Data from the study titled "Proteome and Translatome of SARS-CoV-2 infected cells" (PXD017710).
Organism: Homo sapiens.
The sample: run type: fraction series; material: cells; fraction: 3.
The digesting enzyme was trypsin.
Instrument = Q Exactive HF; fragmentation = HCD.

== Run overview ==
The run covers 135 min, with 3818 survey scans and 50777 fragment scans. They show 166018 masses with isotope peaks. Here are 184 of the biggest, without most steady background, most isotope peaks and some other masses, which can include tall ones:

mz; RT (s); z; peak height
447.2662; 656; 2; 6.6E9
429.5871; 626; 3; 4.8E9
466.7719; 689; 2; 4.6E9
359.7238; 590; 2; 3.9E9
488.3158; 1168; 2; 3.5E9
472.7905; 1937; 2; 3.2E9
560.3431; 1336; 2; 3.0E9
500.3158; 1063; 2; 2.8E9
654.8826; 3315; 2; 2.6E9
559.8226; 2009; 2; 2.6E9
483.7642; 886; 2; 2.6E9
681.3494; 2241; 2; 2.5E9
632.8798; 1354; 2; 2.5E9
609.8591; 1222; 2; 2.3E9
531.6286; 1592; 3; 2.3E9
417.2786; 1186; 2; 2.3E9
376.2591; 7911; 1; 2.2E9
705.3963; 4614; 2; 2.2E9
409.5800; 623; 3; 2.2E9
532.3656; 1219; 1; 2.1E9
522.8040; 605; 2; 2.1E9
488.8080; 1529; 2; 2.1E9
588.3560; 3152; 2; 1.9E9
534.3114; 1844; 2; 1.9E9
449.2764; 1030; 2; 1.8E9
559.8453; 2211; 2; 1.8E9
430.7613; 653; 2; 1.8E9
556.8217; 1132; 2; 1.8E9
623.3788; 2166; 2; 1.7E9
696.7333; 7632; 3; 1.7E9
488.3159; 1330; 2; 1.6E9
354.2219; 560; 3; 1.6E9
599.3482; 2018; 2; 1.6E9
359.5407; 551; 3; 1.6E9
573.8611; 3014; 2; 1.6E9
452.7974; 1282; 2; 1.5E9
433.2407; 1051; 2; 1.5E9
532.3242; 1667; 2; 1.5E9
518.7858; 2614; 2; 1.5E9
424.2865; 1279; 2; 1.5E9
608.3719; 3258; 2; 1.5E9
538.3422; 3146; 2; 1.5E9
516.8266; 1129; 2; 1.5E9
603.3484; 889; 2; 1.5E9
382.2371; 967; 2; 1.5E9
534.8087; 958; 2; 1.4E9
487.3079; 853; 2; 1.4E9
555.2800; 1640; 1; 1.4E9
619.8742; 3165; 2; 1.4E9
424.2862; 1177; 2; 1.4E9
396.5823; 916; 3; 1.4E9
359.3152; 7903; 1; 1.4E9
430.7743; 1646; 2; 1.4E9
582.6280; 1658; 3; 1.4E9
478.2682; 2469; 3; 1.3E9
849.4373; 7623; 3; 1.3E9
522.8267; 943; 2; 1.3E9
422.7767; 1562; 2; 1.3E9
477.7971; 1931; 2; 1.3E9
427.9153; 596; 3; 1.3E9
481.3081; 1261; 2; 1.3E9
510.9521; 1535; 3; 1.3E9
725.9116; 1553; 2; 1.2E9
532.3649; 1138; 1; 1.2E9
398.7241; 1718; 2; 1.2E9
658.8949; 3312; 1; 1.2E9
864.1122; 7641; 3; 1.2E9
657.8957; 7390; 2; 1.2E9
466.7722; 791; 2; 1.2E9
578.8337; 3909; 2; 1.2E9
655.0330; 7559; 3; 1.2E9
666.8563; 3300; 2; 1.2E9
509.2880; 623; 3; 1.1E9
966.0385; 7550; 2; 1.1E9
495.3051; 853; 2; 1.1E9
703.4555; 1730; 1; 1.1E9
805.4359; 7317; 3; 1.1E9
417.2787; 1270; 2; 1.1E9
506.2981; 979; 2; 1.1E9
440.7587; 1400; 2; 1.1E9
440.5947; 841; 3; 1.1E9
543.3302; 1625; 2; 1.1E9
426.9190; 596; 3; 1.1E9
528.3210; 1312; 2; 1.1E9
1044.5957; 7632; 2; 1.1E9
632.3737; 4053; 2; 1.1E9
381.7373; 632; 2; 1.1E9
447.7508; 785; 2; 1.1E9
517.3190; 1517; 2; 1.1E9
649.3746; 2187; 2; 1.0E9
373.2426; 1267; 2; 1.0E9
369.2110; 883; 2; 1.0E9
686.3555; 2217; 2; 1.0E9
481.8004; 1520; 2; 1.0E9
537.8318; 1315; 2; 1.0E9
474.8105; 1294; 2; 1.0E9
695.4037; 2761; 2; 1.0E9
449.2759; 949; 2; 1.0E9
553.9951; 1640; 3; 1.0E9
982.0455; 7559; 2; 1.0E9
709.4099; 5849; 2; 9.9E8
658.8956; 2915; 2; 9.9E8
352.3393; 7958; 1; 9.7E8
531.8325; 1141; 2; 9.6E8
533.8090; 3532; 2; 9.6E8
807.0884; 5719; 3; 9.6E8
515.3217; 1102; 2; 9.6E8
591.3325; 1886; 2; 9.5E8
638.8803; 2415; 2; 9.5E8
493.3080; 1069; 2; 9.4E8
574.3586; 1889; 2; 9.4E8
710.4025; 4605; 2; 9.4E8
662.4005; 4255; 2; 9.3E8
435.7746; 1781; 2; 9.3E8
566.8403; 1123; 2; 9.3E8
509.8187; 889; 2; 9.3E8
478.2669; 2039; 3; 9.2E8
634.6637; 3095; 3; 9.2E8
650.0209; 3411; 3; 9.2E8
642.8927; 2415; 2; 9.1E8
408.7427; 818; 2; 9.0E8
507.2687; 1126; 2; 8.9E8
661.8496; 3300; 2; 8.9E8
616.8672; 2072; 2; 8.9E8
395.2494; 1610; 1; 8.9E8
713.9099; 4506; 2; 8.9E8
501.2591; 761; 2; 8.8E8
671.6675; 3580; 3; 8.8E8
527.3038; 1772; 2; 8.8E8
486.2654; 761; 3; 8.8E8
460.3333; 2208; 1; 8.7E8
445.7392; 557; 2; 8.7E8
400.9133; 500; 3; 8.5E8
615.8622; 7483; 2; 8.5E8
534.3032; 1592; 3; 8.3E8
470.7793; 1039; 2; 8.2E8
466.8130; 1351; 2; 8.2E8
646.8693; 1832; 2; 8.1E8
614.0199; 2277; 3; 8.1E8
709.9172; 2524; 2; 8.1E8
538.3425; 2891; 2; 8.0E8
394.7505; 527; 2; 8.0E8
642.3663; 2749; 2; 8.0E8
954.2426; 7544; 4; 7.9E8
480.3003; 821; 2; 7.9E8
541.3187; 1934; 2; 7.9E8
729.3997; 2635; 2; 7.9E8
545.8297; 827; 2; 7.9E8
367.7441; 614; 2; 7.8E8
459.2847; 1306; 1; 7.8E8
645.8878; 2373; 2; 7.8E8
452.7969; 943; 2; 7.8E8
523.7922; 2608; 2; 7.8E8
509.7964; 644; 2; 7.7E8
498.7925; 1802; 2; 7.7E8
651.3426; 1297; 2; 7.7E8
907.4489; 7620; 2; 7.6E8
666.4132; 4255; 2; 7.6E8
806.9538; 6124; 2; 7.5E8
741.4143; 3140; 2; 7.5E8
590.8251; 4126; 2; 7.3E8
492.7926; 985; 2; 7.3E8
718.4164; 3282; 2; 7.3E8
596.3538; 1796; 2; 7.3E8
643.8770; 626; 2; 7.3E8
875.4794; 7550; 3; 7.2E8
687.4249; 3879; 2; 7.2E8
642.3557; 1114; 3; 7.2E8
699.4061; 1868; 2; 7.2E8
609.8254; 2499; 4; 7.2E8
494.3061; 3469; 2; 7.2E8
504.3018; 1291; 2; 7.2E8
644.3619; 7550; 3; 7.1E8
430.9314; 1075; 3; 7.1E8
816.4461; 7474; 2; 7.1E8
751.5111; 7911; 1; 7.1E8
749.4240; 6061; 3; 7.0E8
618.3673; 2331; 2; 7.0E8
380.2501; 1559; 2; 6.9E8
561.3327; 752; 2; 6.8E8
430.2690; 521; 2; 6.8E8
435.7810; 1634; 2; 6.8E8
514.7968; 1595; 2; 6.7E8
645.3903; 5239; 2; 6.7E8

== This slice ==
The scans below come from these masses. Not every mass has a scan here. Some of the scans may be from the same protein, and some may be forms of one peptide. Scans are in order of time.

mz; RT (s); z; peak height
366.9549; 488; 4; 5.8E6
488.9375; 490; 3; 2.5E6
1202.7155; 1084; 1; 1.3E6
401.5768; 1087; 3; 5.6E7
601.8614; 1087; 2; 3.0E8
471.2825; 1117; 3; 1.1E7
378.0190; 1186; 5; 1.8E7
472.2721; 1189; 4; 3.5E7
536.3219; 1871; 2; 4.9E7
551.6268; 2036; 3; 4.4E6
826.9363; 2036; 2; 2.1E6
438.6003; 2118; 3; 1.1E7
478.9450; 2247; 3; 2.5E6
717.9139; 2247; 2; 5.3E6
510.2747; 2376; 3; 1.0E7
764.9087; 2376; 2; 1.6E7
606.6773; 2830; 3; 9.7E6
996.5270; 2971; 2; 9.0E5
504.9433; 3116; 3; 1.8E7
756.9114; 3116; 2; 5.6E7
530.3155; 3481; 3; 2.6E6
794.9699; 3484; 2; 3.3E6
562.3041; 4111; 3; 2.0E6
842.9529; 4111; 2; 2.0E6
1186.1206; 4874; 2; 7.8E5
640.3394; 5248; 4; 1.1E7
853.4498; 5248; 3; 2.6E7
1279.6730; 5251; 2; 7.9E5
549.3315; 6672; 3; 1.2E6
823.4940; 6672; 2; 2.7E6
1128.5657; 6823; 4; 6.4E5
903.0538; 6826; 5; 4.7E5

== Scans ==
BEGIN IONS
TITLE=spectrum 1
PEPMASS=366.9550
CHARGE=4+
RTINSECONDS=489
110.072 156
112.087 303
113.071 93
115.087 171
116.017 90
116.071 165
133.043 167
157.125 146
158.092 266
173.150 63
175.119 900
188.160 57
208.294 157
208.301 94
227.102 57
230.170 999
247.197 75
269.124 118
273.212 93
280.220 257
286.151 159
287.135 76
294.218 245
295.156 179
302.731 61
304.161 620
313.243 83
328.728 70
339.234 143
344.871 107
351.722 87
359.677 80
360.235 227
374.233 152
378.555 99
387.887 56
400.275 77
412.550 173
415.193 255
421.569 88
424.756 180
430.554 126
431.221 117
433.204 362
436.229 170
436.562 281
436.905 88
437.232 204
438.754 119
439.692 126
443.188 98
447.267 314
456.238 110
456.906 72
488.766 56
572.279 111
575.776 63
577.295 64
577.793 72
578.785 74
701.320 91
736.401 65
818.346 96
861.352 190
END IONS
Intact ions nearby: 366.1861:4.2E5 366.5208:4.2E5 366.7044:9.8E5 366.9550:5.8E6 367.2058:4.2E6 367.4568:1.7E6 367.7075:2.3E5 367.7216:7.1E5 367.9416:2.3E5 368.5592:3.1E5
Ion assignments:
immonium R-NH3: 112.087
immonium C(cam): 133.043
y1-NH3: 158.092
y1: 175.119
intact tag: 230.170
y2-H2O: 286.151
y2-NH3: 287.135
b1^2: 294.218
y4^2: 295.156
y2: 304.161
b4^3: 344.871
y5^2: 359.677
b2^2: 374.233
b5^3: 387.887
y3-H2O: 415.193
y3: 433.204
b3^2: 438.754
y6^2: 439.692
y4-NH3: 572.279
y5-NH3: 701.320
y6-NH3: 861.352
Best match: (tmt)-K(tmt)C(cam)EREER
Match probability: 0.99
Protein: GRIP and coiled-coil domain-containing protein 2 (GCC2, Q8IWJ2)

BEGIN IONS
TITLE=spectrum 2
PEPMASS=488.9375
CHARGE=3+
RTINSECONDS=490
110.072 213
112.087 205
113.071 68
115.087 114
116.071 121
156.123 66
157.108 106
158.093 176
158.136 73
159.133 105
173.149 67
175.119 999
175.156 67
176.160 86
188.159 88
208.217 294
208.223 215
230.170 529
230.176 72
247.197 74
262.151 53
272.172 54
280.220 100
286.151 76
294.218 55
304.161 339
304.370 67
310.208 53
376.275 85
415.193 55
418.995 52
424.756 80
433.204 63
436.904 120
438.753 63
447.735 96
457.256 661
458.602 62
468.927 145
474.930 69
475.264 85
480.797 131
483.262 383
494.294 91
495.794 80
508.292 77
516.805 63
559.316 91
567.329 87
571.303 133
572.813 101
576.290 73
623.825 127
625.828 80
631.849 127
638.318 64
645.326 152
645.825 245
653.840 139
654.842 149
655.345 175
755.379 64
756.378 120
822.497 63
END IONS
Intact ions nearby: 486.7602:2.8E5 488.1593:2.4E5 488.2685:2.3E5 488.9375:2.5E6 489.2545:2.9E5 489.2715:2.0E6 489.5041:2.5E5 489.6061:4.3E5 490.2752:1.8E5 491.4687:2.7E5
The same neutral mass as scan 1, in a different charge state and at about the same time. Recurring here: that scan's b1^2, b3^2, y1, y2 and y3.
Ion assignments:
immonium R-NH3: 112.087
y1-H2O: 157.108
y1-NH3: 158.093
y1: 175.119
intact tag: 230.170
y2-H2O: 286.151
b1^2: 294.218
y2: 304.161
y3-H2O: 415.193
y3: 433.204
b3^2: 438.753
p-NH3^3: 483.262
b4-NH3^2: 508.292
b4^2: 516.805
b5-NH3^2: 572.813
Best match: (tmt)-K(tmt)C(cam)EREER
Match probability: 0.99
Protein: GRIP and coiled-coil domain-containing protein 2 (GCC2, Q8IWJ2)

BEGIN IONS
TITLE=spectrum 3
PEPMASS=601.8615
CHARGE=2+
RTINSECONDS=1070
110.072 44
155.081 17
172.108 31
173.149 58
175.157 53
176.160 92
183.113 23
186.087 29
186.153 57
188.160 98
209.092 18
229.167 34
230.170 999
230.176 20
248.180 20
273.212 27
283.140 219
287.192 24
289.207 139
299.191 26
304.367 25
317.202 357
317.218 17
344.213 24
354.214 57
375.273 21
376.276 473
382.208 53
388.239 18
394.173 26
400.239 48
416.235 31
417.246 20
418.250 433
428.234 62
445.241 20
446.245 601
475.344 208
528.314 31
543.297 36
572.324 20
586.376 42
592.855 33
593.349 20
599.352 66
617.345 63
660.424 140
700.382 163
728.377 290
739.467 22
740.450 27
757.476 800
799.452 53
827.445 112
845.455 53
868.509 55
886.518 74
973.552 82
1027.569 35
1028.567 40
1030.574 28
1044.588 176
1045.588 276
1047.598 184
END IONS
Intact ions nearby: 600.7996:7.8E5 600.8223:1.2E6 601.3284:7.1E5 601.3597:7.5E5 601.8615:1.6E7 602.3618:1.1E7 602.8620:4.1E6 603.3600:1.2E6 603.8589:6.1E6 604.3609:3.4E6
Ion assignments:
internal PG: 155.081
internal GQ: 186.087
intact tag: 230.170
internal PGQ: 283.140
a1: 289.207
b1: 317.202
y1: 376.276
internal PGQV: 382.208
a2: 418.250
b2-H2O: 428.234
b2: 446.245
y2: 475.344
b3: 543.297
y3-NH3: 586.376
p-H2O^2: 592.855
p-NH3^2: 593.349
y4: 660.424
a5: 700.382
b5: 728.377
y5-NH3: 740.450
y5: 757.476
a6: 799.452
b6: 827.445
y6-H2O: 868.509
y6: 886.518
Best match: (tmt)-SEPGQVK(tmt)
Match probability: 0.99
Protein: Aldo-keto reductase family 1 member A1 (AKR1A1, P14550)

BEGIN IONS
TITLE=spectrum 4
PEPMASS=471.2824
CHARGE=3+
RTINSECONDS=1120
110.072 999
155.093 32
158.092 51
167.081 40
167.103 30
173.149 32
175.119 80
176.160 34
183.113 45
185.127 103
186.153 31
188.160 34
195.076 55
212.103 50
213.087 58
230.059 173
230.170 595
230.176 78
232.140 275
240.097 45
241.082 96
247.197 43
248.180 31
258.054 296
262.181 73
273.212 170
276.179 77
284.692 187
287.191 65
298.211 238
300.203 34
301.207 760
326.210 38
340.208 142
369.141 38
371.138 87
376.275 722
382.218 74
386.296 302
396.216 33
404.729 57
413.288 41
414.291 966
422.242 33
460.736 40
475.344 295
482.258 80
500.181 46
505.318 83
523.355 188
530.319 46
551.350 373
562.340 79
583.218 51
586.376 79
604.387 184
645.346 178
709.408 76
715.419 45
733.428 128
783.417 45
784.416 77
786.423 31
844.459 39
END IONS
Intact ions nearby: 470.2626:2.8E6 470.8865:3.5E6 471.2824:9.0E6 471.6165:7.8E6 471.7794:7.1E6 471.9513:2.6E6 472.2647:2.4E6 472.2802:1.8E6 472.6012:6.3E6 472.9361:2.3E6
Ion assignments:
immonium H: 110.072
intact tag: 230.170
a1: 273.212
b3^2: 276.179
b1: 301.207
b4^2: 340.208
y1: 376.275
a2: 386.296
b5-NH3^2: 396.216
b5^2: 404.729
b2: 414.291
y5-H2O^2: 422.242
b6-NH3^2: 460.736
y2: 475.344
a3: 523.355
b3: 551.350
y3-H2O: 586.376
y3: 604.387
y4-H2O: 715.419
y4: 733.428
y5-NH3: 844.459
Best match: (tmt)-AIHQEEVK(tmt)
Match probability: 0.99
Protein: GRIP and coiled-coil domain-containing protein 2 (GCC2, Q8IWJ2)

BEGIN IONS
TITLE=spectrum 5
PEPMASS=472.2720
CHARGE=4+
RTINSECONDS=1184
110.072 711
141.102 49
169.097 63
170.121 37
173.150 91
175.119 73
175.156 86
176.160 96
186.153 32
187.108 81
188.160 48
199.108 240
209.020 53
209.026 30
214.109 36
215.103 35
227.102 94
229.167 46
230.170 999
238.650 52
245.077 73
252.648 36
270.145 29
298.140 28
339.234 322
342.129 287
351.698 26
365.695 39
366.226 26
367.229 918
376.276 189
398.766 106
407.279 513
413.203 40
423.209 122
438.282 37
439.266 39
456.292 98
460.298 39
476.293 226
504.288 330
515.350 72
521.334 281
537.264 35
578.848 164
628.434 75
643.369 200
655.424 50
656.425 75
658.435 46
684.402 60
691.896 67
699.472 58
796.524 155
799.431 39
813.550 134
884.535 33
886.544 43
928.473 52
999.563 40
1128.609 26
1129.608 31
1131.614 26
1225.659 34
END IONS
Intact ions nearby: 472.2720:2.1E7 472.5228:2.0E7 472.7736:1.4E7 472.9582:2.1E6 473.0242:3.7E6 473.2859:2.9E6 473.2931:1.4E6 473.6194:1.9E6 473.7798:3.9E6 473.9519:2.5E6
Ion assignments:
immonium H: 110.072
internal PA-CO: 141.102
internal PA: 169.097
internal DV-CO: 187.108
internal PE-CO: 199.108
internal DV: 215.103
internal PE: 227.102
intact tag: 230.170
internal ED: 245.077
b2^2: 252.648
internal EPA: 298.140
a1: 339.234
internal PED: 342.129
b4^2: 365.695
b1: 367.229
y1: 376.276
y5-NH3^2: 398.766
y5^2: 407.279
b5^2: 423.209
internal PALR: 438.282
a2: 476.293
b2: 504.288
y2-NH3: 515.350
y7^2: 521.334
b7^2: 537.264
y8^2: 578.848
y3-NH3: 628.434
y9^2: 643.369
y10^2: 691.896
y4-NH3: 699.472
y5-NH3: 796.524
y5: 813.550
Best match: (tmt)-HHPEDVEPALRK(tmt)
Match probability: 0.99
Protein: Aldo-keto reductase family 1 member A1 (AKR1A1, P14550)

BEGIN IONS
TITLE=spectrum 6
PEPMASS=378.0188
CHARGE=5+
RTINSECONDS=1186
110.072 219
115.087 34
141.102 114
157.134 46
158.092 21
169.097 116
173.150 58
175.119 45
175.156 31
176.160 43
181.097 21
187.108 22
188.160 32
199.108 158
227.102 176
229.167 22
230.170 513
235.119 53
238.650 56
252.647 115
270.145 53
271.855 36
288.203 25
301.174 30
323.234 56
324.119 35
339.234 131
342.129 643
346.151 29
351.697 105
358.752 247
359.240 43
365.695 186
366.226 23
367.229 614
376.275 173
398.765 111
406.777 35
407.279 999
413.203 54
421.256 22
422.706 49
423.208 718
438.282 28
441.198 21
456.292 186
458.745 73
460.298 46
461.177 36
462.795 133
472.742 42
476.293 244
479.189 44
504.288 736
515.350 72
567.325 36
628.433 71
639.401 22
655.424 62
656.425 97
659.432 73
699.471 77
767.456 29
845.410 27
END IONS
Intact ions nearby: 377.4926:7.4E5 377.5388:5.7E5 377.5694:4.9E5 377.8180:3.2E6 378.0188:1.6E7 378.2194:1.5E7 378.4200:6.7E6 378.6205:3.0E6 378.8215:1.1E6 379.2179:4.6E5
The same neutral mass as scan 5, at another charge and at about the same time. The peaks in common include scan 5's b1, b2, b2^2, b4^2, b5^2, y1 and y5^2.
Ion assignments:
immonium H: 110.072
internal PA-CO: 141.102
internal PA: 169.097
internal PE-CO: 199.108
internal PE: 227.102
intact tag: 230.170
internal HP: 235.119
b2^2: 252.647
y5^3: 271.855
b3^2: 301.174
y3^2: 323.234
internal PED-H2O: 324.119
a1: 339.234
internal PED: 342.129
y4^2: 358.752
b4^2: 365.695
b1: 367.229
y1: 376.275
y5-NH3^2: 398.765
y5^2: 407.279
b5^2: 423.208
internal PALR: 438.282
internal PEDV: 441.198
y6-H2O^2: 462.795
b6^2: 472.742
a2: 476.293
internal HPED: 479.189
b2: 504.288
y2-NH3: 515.350
y3-NH3: 628.433
y4-NH3: 699.471
b5: 845.410
Best match: (tmt)-HHPEDVEPALRK(tmt)
Match probability: 0.99
Protein: Aldo-keto reductase family 1 member A1 (AKR1A1, P14550)

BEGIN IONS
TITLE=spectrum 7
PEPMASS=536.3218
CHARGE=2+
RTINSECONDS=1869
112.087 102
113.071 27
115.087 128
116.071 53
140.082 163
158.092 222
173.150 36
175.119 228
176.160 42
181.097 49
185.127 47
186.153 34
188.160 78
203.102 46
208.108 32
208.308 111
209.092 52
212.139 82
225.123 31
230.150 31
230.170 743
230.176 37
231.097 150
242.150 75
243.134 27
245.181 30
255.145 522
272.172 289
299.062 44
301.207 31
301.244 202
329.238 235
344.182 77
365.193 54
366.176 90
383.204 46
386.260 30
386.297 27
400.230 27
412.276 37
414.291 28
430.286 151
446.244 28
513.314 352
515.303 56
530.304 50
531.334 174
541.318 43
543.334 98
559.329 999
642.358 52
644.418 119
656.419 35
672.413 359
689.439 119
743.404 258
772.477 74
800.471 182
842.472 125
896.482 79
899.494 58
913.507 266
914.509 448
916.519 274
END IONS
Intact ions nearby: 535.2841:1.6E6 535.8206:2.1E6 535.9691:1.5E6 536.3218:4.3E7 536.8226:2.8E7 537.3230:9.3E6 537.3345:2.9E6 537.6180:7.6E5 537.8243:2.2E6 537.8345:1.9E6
Ion assignments:
immonium R-NH3: 112.087
y1-NH3: 158.092
y1: 175.119
internal TE-CO: 203.102
internal EL-H2O: 225.123
intact tag: 230.170
internal TE: 231.097
internal LQ: 242.150
internal EL: 243.134
y2-NH3: 255.145
y2: 272.172
a1: 301.244
b1: 329.238
internal TEL: 344.182
y3-NH3: 383.204
y3: 400.230
b2-H2O: 412.276
b2: 430.286
y4: 513.314
a3: 531.334
b3-H2O: 541.318
b3: 559.329
y5: 642.358
a4: 644.418
b4: 672.413
y6: 743.404
a5: 772.477
b5: 800.471
Best match: (tmt)-VTELQPR
Match probability: 0.99
Protein: Prostasin (PRSS8, Q16651)

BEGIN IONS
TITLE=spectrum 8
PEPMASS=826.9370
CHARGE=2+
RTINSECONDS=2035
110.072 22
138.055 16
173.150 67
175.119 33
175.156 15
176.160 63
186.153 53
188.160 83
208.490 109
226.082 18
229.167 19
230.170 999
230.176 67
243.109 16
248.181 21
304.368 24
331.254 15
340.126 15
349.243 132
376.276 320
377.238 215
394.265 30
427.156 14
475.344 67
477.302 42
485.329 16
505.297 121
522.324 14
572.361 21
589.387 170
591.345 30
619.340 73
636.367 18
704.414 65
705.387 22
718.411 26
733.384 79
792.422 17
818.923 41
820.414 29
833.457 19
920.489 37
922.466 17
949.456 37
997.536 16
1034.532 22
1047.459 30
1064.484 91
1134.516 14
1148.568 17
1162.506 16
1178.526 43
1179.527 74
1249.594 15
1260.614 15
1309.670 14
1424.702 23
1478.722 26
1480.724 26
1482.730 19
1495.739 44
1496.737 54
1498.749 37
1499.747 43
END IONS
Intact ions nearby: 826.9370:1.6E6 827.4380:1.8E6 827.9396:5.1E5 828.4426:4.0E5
Ion assignments:
intact tag: 230.170
internal QN: 243.109
a1: 349.243
y1: 376.276
b1: 377.238
y2: 475.344
a2: 477.302
b2: 505.297
y3-NH3: 572.361
y3: 589.387
a3: 591.345
b3: 619.340
y4: 704.414
a4: 705.387
b4: 733.384
a5: 792.422
b5: 820.414
y5: 833.457
y6: 920.489
b6: 949.456
y7: 1034.532
b7-NH3: 1047.459
b7: 1064.484
y8: 1148.568
b8: 1178.526
Best match: (tmt)-FQNNSEDNVK(tmt)
Match probability: 0.99
Protein: GRIP and coiled-coil domain-containing protein 2 (GCC2, Q8IWJ2)

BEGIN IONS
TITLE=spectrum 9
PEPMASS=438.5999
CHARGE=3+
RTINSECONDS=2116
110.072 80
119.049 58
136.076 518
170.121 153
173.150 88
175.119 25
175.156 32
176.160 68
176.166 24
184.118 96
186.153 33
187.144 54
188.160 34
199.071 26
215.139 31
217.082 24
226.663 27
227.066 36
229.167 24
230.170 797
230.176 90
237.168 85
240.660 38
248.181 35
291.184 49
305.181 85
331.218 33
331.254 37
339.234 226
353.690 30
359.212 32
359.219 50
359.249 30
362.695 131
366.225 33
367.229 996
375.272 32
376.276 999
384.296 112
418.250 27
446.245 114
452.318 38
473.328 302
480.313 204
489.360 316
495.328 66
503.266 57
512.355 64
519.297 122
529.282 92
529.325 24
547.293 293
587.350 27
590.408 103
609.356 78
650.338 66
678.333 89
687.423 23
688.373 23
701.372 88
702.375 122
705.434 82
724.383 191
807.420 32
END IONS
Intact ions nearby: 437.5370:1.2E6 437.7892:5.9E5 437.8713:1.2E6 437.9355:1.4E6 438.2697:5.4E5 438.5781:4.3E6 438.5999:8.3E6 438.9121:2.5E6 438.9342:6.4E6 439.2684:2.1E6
Ion assignments:
immonium H: 110.072
b1^2: 184.118
internal TL-CO: 187.144
internal DT-H2O: 199.071
internal TL: 215.139
internal DT: 217.082
intact tag: 230.170
b2^2: 240.660
b3^2: 305.181
a1: 339.234
b4-H2O^2: 353.690
y1-NH3: 359.249
b4^2: 362.695
b1: 367.229
y1: 376.276
a2: 452.318
b2: 480.313
y2: 489.360
y3: 590.408
b3: 609.356
y4-H2O: 687.423
y4: 705.434
b4: 724.383
b5-H2O: 807.420
Best match: (tmt)-HLEDTLK(tmt)
Match probability: 0.99
Protein: GRIP and coiled-coil domain-containing protein 2 (GCC2, Q8IWJ2) (or a close relative)

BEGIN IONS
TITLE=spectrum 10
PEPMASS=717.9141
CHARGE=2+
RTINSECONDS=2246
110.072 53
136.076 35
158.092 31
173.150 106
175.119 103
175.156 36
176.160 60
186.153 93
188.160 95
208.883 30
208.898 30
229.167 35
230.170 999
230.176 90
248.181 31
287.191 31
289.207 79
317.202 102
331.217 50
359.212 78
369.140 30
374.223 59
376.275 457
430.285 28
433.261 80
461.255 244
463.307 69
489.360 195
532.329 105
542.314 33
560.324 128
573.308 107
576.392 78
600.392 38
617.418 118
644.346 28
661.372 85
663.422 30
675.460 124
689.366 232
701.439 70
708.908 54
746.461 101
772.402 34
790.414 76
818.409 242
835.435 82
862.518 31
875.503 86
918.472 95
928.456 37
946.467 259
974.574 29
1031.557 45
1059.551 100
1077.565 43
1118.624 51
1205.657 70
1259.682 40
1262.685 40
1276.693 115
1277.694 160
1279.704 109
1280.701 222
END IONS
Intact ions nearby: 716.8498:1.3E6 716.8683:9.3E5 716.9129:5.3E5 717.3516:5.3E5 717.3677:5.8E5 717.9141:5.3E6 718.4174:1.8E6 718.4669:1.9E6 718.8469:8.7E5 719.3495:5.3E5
Ion assignments:
intact tag: 230.170
a1: 289.207
b1: 317.202
b2: 374.223
y1: 376.275
a3: 433.261
b3: 461.255
y2: 489.360
a4: 532.329
b4-H2O: 542.314
b4: 560.324
y3-NH3: 600.392
y3: 617.418
a5: 661.372
b5: 689.366
p-H2O^2: 708.908
y4: 746.461
a6: 790.414
b6: 818.409
y5: 875.503
a7: 918.472
b7-H2O: 928.456
b7: 946.467
y6: 974.574
a8: 1031.557
b8: 1059.551
y8: 1118.624
Best match: (tmt)-SGSVEEQLK(tmt)
Match probability: 0.99
Protein: NAD(P)H oxidoreductase RTN4IP1, mitochondrial (RTN4IP1, Q8WWV3)

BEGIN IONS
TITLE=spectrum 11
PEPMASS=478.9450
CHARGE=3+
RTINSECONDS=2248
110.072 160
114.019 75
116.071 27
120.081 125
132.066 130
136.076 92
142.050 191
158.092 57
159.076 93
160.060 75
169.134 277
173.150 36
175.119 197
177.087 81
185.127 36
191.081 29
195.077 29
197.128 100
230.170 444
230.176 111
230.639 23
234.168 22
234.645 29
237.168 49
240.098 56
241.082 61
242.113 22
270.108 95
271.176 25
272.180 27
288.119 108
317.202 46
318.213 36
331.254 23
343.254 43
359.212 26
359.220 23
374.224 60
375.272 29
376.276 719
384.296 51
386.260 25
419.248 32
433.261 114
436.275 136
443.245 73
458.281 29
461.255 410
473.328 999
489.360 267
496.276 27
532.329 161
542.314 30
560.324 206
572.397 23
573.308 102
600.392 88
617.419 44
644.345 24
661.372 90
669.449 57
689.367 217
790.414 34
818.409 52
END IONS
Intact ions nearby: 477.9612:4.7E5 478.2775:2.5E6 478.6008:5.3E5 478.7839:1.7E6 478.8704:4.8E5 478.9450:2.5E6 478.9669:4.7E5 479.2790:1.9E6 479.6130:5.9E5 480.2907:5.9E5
Same neutral mass as scan 10, in a different charge state and at about the same time. The peaks in common include scan 10's b2, b3, b4, b5, b6, y1, y2 and y3.
Ion assignments:
intact tag: 230.170
b1: 317.202
b2: 374.224
y1: 376.276
a3: 433.261
b3-H2O: 443.245
b3: 461.255
y2: 489.360
a4: 532.329
b4-H2O: 542.314
b4: 560.324
y3-NH3: 600.392
y3: 617.419
a5: 661.372
b5: 689.367
a6: 790.414
b6: 818.409
Best match: (tmt)-SGSVEEQLK(tmt)
Match probability: 0.99
Protein: NAD(P)H oxidoreductase RTN4IP1, mitochondrial (RTN4IP1, Q8WWV3)

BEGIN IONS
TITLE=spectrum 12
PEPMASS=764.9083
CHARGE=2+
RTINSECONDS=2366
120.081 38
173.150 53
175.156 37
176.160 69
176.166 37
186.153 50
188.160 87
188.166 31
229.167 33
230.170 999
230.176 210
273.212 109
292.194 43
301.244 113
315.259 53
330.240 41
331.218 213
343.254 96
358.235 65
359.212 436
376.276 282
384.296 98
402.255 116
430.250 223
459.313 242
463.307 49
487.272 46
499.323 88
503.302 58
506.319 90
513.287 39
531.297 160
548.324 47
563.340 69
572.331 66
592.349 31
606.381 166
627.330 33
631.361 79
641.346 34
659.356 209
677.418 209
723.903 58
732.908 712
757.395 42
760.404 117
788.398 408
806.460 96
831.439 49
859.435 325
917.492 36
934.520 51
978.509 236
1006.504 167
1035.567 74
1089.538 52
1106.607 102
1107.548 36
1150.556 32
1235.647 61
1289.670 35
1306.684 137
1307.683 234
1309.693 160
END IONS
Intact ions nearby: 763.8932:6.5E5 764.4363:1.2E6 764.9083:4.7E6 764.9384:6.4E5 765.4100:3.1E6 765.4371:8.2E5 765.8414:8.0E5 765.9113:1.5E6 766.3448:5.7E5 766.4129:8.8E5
Ion assignments:
immonium F: 120.081
intact tag: 230.170
a1: 331.218
b1: 359.212
y1: 376.276
a2: 402.255
b2: 430.250
y2-CH4SO: 459.313
a3: 503.302
b3-H2O: 513.287
b3: 531.297
y3-CH4SO: 606.381
a4: 631.361
b4-H2O: 641.346
b4: 659.356
y4-CH4SO: 677.418
p-CH4SO^2: 732.908
a5: 760.404
b5: 788.398
y5-CH4SO: 806.460
a6: 831.439
b6: 859.435
y6-CH4SO: 934.520
a7: 978.509
b7: 1006.504
y7-CH4SO: 1035.567
b8-CH4SO: 1089.538
y8-CH4SO: 1106.607
Best match: (tmt)-EATQEAFM(ox)K(tmt)
Match probability: 0.99
Protein: Fructose-bisphosphate aldolase B (ALDOB, P05062)

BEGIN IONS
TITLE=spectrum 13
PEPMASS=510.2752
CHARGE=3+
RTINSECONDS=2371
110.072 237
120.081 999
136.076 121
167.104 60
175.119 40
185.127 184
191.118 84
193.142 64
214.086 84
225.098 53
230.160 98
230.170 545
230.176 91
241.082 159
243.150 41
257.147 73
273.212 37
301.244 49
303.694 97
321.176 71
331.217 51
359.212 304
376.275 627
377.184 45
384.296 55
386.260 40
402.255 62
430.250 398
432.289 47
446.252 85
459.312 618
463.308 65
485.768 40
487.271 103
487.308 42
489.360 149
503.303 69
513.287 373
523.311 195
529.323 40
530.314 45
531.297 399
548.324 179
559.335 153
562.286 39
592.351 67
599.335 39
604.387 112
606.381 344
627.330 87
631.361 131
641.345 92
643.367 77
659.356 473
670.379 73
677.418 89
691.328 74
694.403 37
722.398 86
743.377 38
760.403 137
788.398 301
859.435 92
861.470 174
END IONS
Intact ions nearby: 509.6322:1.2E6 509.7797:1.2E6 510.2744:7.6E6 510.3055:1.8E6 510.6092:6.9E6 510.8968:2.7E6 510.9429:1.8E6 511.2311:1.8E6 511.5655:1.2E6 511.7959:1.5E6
Same neutral mass as scan 12, in a different charge state and at about the same time. Recurring here: scan 12's b1, b2, b3, b4, b5, b6 and y1.
Ion assignments:
immonium F: 120.081
intact tag: 230.170
a1: 331.217
b1: 359.212
y1: 376.275
a2: 402.255
b2: 430.250
y2-CH4SO: 459.312
a3: 503.303
b3-H2O: 513.287
y2: 523.311
b3: 531.297
y3-CH4SO: 606.381
a4: 631.361
b4-H2O: 641.345
b4: 659.356
y3: 670.379
y4-CH4SO: 677.418
a5: 760.403
b5: 788.398
b6: 859.435
Best match: (tmt)-EATQEAFM(ox)K(tmt)
Match probability: 0.99
Protein: Fructose-bisphosphate aldolase B (ALDOB, P05062)

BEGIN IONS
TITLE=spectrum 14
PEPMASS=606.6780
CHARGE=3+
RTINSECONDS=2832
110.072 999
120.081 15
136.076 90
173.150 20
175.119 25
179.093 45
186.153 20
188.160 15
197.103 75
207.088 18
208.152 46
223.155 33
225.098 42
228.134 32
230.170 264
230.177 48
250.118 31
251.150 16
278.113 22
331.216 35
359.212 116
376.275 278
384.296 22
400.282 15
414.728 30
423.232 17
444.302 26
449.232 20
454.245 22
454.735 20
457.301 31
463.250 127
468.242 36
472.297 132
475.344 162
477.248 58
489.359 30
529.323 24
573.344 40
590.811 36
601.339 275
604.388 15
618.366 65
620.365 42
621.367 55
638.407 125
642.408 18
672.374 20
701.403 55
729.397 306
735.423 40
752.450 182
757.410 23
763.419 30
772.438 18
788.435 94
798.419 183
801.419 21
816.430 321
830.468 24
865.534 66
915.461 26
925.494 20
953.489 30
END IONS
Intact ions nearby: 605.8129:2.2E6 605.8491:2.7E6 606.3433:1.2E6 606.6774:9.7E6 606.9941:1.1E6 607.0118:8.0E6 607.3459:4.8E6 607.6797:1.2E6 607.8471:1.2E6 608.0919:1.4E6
Ion assignments:
immonium H: 110.072
immonium Y: 136.076
internal SH-CO: 197.103
internal SH-H2O: 207.088
internal HI-CO: 223.155
internal SH: 225.098
internal IN: 228.134
intact tag: 230.170
internal NY-CO: 250.118
internal HI: 251.150
internal NY: 278.113
a1: 331.216
b1: 359.212
y1: 376.275
a2: 444.302
b6-H2O^2: 468.242
b2: 472.297
y2: 475.344
b6^2: 477.248
a3: 573.344
b8^2: 590.811
b3: 601.339
y3: 638.407
a4: 701.403
b4: 729.397
y4-NH3: 735.423
y4: 752.450
a5: 788.435
b5-H2O: 798.419
b5: 816.430
y5: 865.534
a6: 925.494
b6: 953.489
Best match: (tmt)-ELEQSHINYVK(tmt)
Match probability: 0.99
Protein: GRIP and coiled-coil domain-containing protein 2 (GCC2, Q8IWJ2)

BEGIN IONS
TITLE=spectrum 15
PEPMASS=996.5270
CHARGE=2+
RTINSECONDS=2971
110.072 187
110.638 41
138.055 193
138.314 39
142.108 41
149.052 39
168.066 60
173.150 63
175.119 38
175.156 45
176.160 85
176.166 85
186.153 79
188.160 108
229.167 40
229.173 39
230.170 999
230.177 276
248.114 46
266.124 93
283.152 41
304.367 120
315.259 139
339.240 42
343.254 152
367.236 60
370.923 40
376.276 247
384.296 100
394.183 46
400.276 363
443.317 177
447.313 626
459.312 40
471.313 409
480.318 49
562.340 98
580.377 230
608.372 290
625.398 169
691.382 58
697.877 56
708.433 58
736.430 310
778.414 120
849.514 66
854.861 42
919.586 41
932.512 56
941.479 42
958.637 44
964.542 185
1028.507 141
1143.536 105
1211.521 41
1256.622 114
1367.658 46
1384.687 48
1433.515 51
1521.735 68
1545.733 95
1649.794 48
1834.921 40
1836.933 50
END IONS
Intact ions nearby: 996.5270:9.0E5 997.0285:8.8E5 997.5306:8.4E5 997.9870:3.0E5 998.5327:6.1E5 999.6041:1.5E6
Ion assignments:
immonium H: 110.072
intact tag: 230.170
internal HQ: 266.124
a1: 315.259
b1: 343.254
y1: 376.276
internal GAHQ: 394.183
b2: 400.276
a3: 443.317
y2: 447.313
b3: 471.313
y3: 562.340
a4: 580.377
b4: 608.372
y4: 691.382
a5: 708.433
b5: 736.430
y5: 778.414
b6: 849.514
y6: 941.479
b7: 964.542
y7: 1028.507
y8: 1143.536
y9: 1256.622
y10-NH3: 1367.658
y10: 1384.687
y11: 1521.735
b12: 1545.733
y13: 1649.794
Best match: (tmt)-LGAHQLDSYSEDAK(tmt)
Match probability: 0.99
Protein: Prostasin (PRSS8, Q16651)

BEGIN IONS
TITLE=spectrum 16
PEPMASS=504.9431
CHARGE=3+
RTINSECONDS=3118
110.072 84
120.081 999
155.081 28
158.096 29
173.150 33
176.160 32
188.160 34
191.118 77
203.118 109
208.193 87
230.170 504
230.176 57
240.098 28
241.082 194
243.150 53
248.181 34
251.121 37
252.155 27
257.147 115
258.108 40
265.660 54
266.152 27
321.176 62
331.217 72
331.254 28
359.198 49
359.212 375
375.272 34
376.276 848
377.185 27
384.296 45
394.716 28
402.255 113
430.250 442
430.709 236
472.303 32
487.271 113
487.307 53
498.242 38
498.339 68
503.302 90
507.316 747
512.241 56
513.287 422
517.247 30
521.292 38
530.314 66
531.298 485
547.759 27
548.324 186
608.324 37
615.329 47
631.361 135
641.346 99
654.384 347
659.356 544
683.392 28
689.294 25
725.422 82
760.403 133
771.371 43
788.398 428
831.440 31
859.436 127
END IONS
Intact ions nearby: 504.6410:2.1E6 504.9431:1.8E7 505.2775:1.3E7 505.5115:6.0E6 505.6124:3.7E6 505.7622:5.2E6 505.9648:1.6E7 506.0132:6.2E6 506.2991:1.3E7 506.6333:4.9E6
Compared with scan 12, the neutral mass is about 15.99 Da lighter. The peaks in common include scan 12's b1, b2, b3, b4, b5, b6 and y1.
Ion assignments:
immonium F: 120.081
intact tag: 230.170
internal QE-H2O: 240.098
internal QE: 258.108
a1: 331.217
b1: 359.212
y1: 376.276
a2: 402.255
b2: 430.250
a3: 503.302
y2: 507.316
b3-H2O: 513.287
b3: 531.298
a4: 631.361
b4-H2O: 641.346
y3: 654.384
b4: 659.356
y4: 725.422
a5: 760.403
b5-NH3: 771.371
b5: 788.398
a6: 831.440
b6: 859.436
Best match: (tmt)-EATQEAFMK(tmt)
Match probability: 0.99
Protein: Fructose-bisphosphate aldolase B (ALDOB, P05062)

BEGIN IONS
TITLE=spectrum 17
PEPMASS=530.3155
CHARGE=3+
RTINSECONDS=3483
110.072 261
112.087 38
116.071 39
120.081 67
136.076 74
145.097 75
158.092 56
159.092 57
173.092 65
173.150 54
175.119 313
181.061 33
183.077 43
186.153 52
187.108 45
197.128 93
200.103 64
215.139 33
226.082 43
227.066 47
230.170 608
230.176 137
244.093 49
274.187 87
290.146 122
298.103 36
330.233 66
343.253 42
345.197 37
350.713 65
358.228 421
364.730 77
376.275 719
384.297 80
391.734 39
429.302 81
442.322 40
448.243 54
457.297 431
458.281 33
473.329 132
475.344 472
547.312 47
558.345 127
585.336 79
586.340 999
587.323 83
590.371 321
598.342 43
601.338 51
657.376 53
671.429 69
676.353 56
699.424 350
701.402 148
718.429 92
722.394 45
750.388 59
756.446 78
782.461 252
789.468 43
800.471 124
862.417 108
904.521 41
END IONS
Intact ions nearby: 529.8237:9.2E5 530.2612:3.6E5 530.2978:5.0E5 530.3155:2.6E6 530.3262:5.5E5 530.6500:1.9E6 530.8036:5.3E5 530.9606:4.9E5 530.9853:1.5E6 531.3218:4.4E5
Ion assignments:
internal TA-CO: 145.097
internal TA: 173.092
internal LT-H2O: 197.128
internal AQ: 200.103
internal LT: 215.139
intact tag: 230.170
internal QD: 244.093
a1: 330.233
y4-H2O^2: 350.713
b1: 358.228
y1: 376.275
a2: 429.302
b2: 457.297
y2: 475.344
a3: 558.345
b3: 586.340
y3: 590.371
a4: 671.429
b4: 699.424
y4-NH3: 701.402
y4: 718.429
b5-H2O: 782.461
y5: 789.468
b5: 800.471
Best match: (tmt)-QVELTAQDVK(tmt)
Match probability: 0.99
Protein: Nitric oxide-associated protein 1 (NOA1, Q8NC60)

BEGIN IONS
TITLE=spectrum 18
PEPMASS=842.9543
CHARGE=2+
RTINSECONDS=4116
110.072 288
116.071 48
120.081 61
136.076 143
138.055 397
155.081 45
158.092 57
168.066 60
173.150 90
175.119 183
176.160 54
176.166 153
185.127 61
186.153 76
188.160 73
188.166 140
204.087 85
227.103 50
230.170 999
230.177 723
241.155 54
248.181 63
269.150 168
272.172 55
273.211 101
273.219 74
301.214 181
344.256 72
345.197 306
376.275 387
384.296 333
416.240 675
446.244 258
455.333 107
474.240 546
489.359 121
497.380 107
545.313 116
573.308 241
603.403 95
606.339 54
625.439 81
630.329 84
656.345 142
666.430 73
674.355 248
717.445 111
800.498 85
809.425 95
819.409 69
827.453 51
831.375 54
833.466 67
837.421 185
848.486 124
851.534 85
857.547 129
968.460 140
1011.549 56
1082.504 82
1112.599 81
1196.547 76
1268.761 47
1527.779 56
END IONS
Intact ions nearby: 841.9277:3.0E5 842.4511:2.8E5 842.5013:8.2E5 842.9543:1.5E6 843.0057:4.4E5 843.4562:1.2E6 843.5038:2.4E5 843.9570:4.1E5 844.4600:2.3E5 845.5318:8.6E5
Ion assignments:
immonium Y: 136.076
intact tag: 230.170
b1: 345.197
y1: 376.275
a2: 446.244
b2: 474.240
y2: 489.359
a3: 545.313
b3: 573.308
y3: 603.403
y8^2: 606.339
b4-H2O: 656.345
b4: 674.355
y4: 717.445
a5: 809.425
b5-H2O: 819.409
b5: 837.421
y5: 848.486
b6: 968.460
y6: 1011.549
b7: 1082.504
y7: 1112.599
b8: 1196.547
Best match: (tmt)-DEVTYMNNLK(tmt)
Match probability: 0.99
Protein: GRIP and coiled-coil domain-containing protein 2 (GCC2, Q8IWJ2)

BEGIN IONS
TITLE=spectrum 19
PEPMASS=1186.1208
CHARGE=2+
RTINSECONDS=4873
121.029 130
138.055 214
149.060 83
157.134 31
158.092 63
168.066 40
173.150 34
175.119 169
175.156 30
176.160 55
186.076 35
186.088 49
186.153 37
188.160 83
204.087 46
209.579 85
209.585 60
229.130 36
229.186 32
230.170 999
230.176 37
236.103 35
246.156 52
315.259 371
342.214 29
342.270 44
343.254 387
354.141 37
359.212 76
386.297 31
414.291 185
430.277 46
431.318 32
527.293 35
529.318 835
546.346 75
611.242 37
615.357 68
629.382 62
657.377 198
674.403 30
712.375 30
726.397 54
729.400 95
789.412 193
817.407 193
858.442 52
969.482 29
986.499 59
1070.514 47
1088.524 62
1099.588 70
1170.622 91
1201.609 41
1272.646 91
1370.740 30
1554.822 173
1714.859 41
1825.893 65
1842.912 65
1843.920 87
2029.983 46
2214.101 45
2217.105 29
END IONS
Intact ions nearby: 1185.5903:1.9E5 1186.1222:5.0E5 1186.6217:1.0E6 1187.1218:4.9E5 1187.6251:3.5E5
Ion assignments:
y1-NH3: 158.092
y1: 175.119
internal NA: 186.088
y2-NH3: 229.130
intact tag: 230.170
y2: 246.156
a1: 315.259
y3-NH3: 342.214
b1: 343.254
a2: 386.297
b2: 414.291
y4: 430.277
y5-NH3: 527.293
b3: 529.318
y6: 615.357
a4: 629.382
b4: 657.377
y7-NH3: 712.375
y7: 729.400
a5: 789.412
b5: 817.407
y8: 858.442
y9-NH3: 969.482
y9: 986.499
b8-H2O: 1070.514
b8: 1088.524
y10: 1099.588
y11: 1170.622
b9: 1201.609
b10: 1272.646
y13: 1370.740
y15: 1554.822
y16: 1714.859
y17-NH3: 1825.893
y17: 1842.912
y17+i: 1843.920
Best match: (tmt)-IADQC(cam)PSSLAIQENANALAR
Match probability: 0.99
Protein: Fructose-bisphosphate aldolase B (ALDOB, P05062)

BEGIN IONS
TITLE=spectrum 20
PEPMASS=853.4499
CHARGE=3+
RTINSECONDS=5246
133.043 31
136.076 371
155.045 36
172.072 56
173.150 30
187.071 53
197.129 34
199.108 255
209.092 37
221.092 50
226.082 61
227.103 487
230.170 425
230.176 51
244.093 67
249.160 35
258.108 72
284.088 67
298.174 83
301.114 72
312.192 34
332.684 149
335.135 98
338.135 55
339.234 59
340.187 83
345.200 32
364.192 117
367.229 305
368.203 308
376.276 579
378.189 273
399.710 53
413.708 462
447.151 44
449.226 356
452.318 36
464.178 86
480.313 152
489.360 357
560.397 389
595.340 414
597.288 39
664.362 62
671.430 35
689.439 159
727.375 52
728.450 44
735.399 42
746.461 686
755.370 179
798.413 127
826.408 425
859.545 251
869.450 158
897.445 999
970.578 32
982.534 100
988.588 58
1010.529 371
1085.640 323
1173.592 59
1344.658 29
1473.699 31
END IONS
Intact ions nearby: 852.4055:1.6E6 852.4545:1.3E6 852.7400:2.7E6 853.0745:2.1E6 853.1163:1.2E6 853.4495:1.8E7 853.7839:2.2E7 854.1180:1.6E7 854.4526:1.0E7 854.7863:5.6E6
Ion assignments:
immonium C(cam): 133.043
immonium Y: 136.076
internal GN: 172.072
internal GE: 187.071
internal EP-CO: 199.108
internal EP-H2O: 209.092
internal YG: 221.092
internal NE-H2O: 226.082
internal EP: 227.103
intact tag: 230.170
internal NE: 244.093
internal GEA: 258.108
b3^2: 298.174
internal GNE: 301.114
internal YGN: 335.135
a1: 339.234
internal PEI: 340.187
b1: 367.229
y1: 376.276
b4^2: 378.189
b5^2: 413.708
b6^2: 449.226
a2: 452.318
internal YGNE: 464.178
b2: 480.313
y2: 489.360
y3: 560.397
b3: 595.340
internal PEIGEA: 597.288
y4-H2O: 671.430
y4: 689.439
a4: 727.375
y5-H2O: 728.450
y5: 746.461
b4: 755.370
a5: 798.413
b5: 826.408
y6: 859.545
a6: 869.450
b6: 897.445
y7-H2O: 970.578
a7: 982.534
y7: 988.588
b7: 1010.529
y8: 1085.640
b8: 1173.592
b10: 1344.658
b11: 1473.699
Best match: (tmt)-HIDC(cam)AAIYGNEPEIGEALK(tmt)
Match probability: 0.99
Protein: Aldo-keto reductase family 1 member A1 (AKR1A1, P14550)

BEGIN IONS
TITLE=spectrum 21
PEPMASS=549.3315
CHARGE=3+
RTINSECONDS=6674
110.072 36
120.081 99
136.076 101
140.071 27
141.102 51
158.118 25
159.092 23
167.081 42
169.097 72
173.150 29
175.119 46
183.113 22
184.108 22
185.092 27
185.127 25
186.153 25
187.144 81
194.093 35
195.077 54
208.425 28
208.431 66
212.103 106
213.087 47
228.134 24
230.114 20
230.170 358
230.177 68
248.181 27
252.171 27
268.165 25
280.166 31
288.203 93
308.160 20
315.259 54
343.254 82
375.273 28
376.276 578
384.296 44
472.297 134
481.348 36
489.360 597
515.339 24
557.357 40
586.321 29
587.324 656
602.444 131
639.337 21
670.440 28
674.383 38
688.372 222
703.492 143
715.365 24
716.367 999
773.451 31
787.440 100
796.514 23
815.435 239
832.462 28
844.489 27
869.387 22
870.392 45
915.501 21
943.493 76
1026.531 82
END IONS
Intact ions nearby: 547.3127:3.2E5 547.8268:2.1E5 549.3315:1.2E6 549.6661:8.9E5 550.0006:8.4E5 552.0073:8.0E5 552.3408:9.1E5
Ion assignments:
internal QT-H2O: 212.103
internal VQ: 228.134
internal QT: 230.114
intact tag: 230.170
a1: 315.259
b1: 343.254
y1: 376.276
b2: 472.297
y2: 489.360
b3: 587.324
y3: 602.444
a4: 688.372
y4: 703.492
b4: 716.367
a5: 787.440
b5: 815.435
a6: 915.501
b6: 943.493
b7-H2O: 1026.531
Best match: (tmt)-LEDEVQTLLK(tmt)
Match probability: 0.99
Protein: HAUS augmin-like complex subunit 3 (HAUS3, Q68CZ6)

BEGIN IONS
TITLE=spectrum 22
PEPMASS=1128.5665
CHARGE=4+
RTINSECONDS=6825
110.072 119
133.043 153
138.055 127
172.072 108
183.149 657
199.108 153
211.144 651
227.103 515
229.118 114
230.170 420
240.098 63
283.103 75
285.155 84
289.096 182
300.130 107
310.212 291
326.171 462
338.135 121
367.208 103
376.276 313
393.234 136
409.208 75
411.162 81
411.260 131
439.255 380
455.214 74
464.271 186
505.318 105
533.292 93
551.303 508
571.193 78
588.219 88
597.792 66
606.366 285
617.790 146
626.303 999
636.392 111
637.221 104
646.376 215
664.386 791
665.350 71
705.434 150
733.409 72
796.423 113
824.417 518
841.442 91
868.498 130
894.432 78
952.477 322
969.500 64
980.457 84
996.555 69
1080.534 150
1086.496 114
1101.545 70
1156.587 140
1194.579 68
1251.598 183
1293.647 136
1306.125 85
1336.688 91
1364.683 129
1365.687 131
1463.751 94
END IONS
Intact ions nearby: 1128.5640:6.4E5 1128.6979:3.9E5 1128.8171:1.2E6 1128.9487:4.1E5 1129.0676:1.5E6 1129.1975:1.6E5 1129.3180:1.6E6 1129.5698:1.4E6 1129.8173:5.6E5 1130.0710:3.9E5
Ion assignments:
immonium H: 110.072
immonium C(cam): 133.043
internal NG: 172.072
internal PI-CO: 183.149
internal EP-CO: 199.108
internal PI: 211.144
internal EP: 227.103
internal VE: 229.118
intact tag: 230.170
internal NGL: 285.155
internal C(cam)Q: 289.096
internal QNG: 300.130
internal LVP: 310.212
internal VEP: 326.171
y1: 376.276
b1: 393.234
internal PIVE: 439.255
internal VEPE: 455.214
b2: 464.271
y2: 505.318
b3-H2O: 533.292
b3: 551.303
y3: 606.366
a4: 636.392
internal PDGDHD: 637.221
b4-H2O: 646.376
b4: 664.386
internal PIVEPE: 665.350
y4: 705.434
a5: 796.423
b5: 824.417
y5: 868.498
y12^2: 894.432
b6: 952.477
y14^2: 980.457
y6: 996.555
b7: 1080.534
y16^2: 1086.496
y7: 1156.587
b8: 1194.579
b9: 1251.598
y8: 1293.647
a10: 1336.688
b10: 1364.683
b10+i: 1365.687
b11: 1463.751
Best match: (tmt)-YASIC(cam)QQNGLVPIVEPEVIPDGDHDLEHC(cam)QYVTEK(tmt)
Match probability: 0.99
Protein: Fructose-bisphosphate aldolase B (ALDOB, P05062)

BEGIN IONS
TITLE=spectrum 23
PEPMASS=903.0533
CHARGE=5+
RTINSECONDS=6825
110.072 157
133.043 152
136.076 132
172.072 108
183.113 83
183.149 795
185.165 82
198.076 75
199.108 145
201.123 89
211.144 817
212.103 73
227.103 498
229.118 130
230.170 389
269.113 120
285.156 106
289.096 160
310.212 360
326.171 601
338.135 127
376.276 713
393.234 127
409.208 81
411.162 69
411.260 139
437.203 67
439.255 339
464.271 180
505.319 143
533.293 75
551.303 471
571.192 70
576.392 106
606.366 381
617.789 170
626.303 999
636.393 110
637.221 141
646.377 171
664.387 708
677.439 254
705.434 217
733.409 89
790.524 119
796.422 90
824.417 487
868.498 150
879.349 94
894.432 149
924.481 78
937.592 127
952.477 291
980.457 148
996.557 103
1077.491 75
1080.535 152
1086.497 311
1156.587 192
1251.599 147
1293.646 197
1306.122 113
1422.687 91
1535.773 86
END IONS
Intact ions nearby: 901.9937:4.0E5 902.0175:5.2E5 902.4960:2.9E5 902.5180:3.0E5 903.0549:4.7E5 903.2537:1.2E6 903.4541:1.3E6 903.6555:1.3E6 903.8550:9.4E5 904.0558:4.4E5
Same neutral mass as scan 22, in a different charge state and at about the same time. Shared peaks include scan 22's y4, y5, y6, y7, y8, y12^2, y14^2 and y16^2.
Ion assignments:
immonium H: 110.072
immonium C(cam): 133.043
immonium Y: 136.076
internal NG: 172.072
internal SI-H2O: 183.113
internal PI-CO: 183.149
internal EP-CO: 199.108
internal SI: 201.123
internal PI: 211.144
internal EP: 227.103
internal VE: 229.118
intact tag: 230.170
internal NGL: 285.156
internal C(cam)Q: 289.096
internal LVP: 310.212
internal VEP: 326.171
y1: 376.276
b1: 393.234
internal PIVE: 439.255
b2: 464.271
y2: 505.319
b3-H2O: 533.293
b3: 551.303
y3: 606.366
a4: 636.393
internal PDGDHD: 637.221
b4-H2O: 646.377
b4: 664.387
y4: 705.434
a5: 796.422
b5: 824.417
y5: 868.498
y12^2: 894.432
a6: 924.481
b6: 952.477
y14^2: 980.457
y6: 996.557
y16-H2O^2: 1077.491
b7: 1080.535
y16^2: 1086.497
y7: 1156.587
b9: 1251.599
y8: 1293.646
y9: 1422.687
y10: 1535.773
Best match: (tmt)-YASIC(cam)QQNGLVPIVEPEVIPDGDHDLEHC(cam)QYVTEK(tmt)
Match probability: 0.99
Protein: Fructose-bisphosphate aldolase B (ALDOB, P05062)

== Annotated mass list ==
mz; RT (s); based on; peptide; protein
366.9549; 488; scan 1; (tmt)-K(tmt)C(cam)EREER; GCC2
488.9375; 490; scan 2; (tmt)-K(tmt)C(cam)EREER; GCC2
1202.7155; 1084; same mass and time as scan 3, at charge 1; (tmt)-SEPGQVK(tmt); AKR1A1
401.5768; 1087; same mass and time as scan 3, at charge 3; (tmt)-SEPGQVK(tmt); AKR1A1
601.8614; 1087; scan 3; (tmt)-SEPGQVK(tmt); AKR1A1
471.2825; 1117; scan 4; (tmt)-AIHQEEVK(tmt); GCC2
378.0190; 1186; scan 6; (tmt)-HHPEDVEPALRK(tmt); AKR1A1
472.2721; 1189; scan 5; (tmt)-HHPEDVEPALRK(tmt); AKR1A1
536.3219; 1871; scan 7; (tmt)-VTELQPR; PRSS8
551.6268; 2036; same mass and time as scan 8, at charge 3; (tmt)-FQNNSEDNVK(tmt); GCC2
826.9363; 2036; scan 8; (tmt)-FQNNSEDNVK(tmt); GCC2
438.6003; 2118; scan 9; (tmt)-HLEDTLK(tmt); GCC2 (or a close relative)
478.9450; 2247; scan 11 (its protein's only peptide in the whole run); (tmt)-SGSVEEQLK(tmt); RTN4IP1 (rests on one peptide)
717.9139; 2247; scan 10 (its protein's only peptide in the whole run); (tmt)-SGSVEEQLK(tmt); RTN4IP1 (rests on one peptide)
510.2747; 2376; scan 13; (tmt)-EATQEAFM(ox)K(tmt); ALDOB
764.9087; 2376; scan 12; (tmt)-EATQEAFM(ox)K(tmt); ALDOB
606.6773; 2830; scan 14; (tmt)-ELEQSHINYVK(tmt); GCC2
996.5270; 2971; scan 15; (tmt)-LGAHQLDSYSEDAK(tmt); PRSS8
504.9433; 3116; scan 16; (tmt)-EATQEAFMK(tmt); ALDOB
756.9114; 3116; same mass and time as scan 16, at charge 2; (tmt)-EATQEAFMK(tmt); ALDOB
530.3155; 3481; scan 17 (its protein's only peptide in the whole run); (tmt)-QVELTAQDVK(tmt); NOA1 (rests on one peptide)
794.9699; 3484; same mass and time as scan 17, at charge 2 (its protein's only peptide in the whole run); (tmt)-QVELTAQDVK(tmt); NOA1 (rests on one peptide)
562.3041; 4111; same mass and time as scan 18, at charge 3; (tmt)-DEVTYMNNLK(tmt); GCC2
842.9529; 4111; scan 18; (tmt)-DEVTYMNNLK(tmt); GCC2
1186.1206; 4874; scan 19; (tmt)-IADQC(cam)PSSLAIQENANALAR; ALDOB
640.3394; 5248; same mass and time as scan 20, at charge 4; (tmt)-HIDC(cam)AAIYGNEPEIGEALK(tmt); AKR1A1
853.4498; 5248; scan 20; (tmt)-HIDC(cam)AAIYGNEPEIGEALK(tmt); AKR1A1
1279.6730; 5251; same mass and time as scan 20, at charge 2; (tmt)-HIDC(cam)AAIYGNEPEIGEALK(tmt); AKR1A1
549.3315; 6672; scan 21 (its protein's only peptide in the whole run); (tmt)-LEDEVQTLLK(tmt); HAUS3 (rests on one peptide)
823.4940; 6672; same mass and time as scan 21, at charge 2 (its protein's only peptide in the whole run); (tmt)-LEDEVQTLLK(tmt); HAUS3 (rests on one peptide)
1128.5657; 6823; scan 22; (tmt)-YASIC(cam)QQNGLVPIVEPEVIPDGDHDLEHC(cam)QYVTEK(tmt); ALDOB
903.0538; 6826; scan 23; (tmt)-YASIC(cam)QQNGLVPIVEPEVIPDGDHDLEHC(cam)QYVTEK(tmt); ALDOB

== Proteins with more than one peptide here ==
- Scans 1, 2, 4, 8, 9, 14 and 18: 6 peptides of GRIP and coiled-coil domain-containing protein 2 (GCC2, Q8IWJ2). These scans cover residues 119-129, 172-181, 246-253, 336-342, 353-362 and 616-622 of its 1684 residues. 1 of the peptides could also come from a close relative.
- Scans 3, 5, 6 and 20: 3 peptides of Aldo-keto reductase family 1 member A1 (AKR1A1, P14550). These scans cover residues 24-30, 43-61 and 86-97 of its 325 residues.
- Scans 7 and 15: 2 peptides of Prostasin (PRSS8, Q16651). These scans cover residues 100-113 and 285-291 of its 343 residues.
- Scans 12, 13, 16, 19, 22 and 23: 3 peptides of Fructose-bisphosphate aldolase B (ALDOB, P05062). These scans cover residues 154-208 and 322-330 of its 364 residues.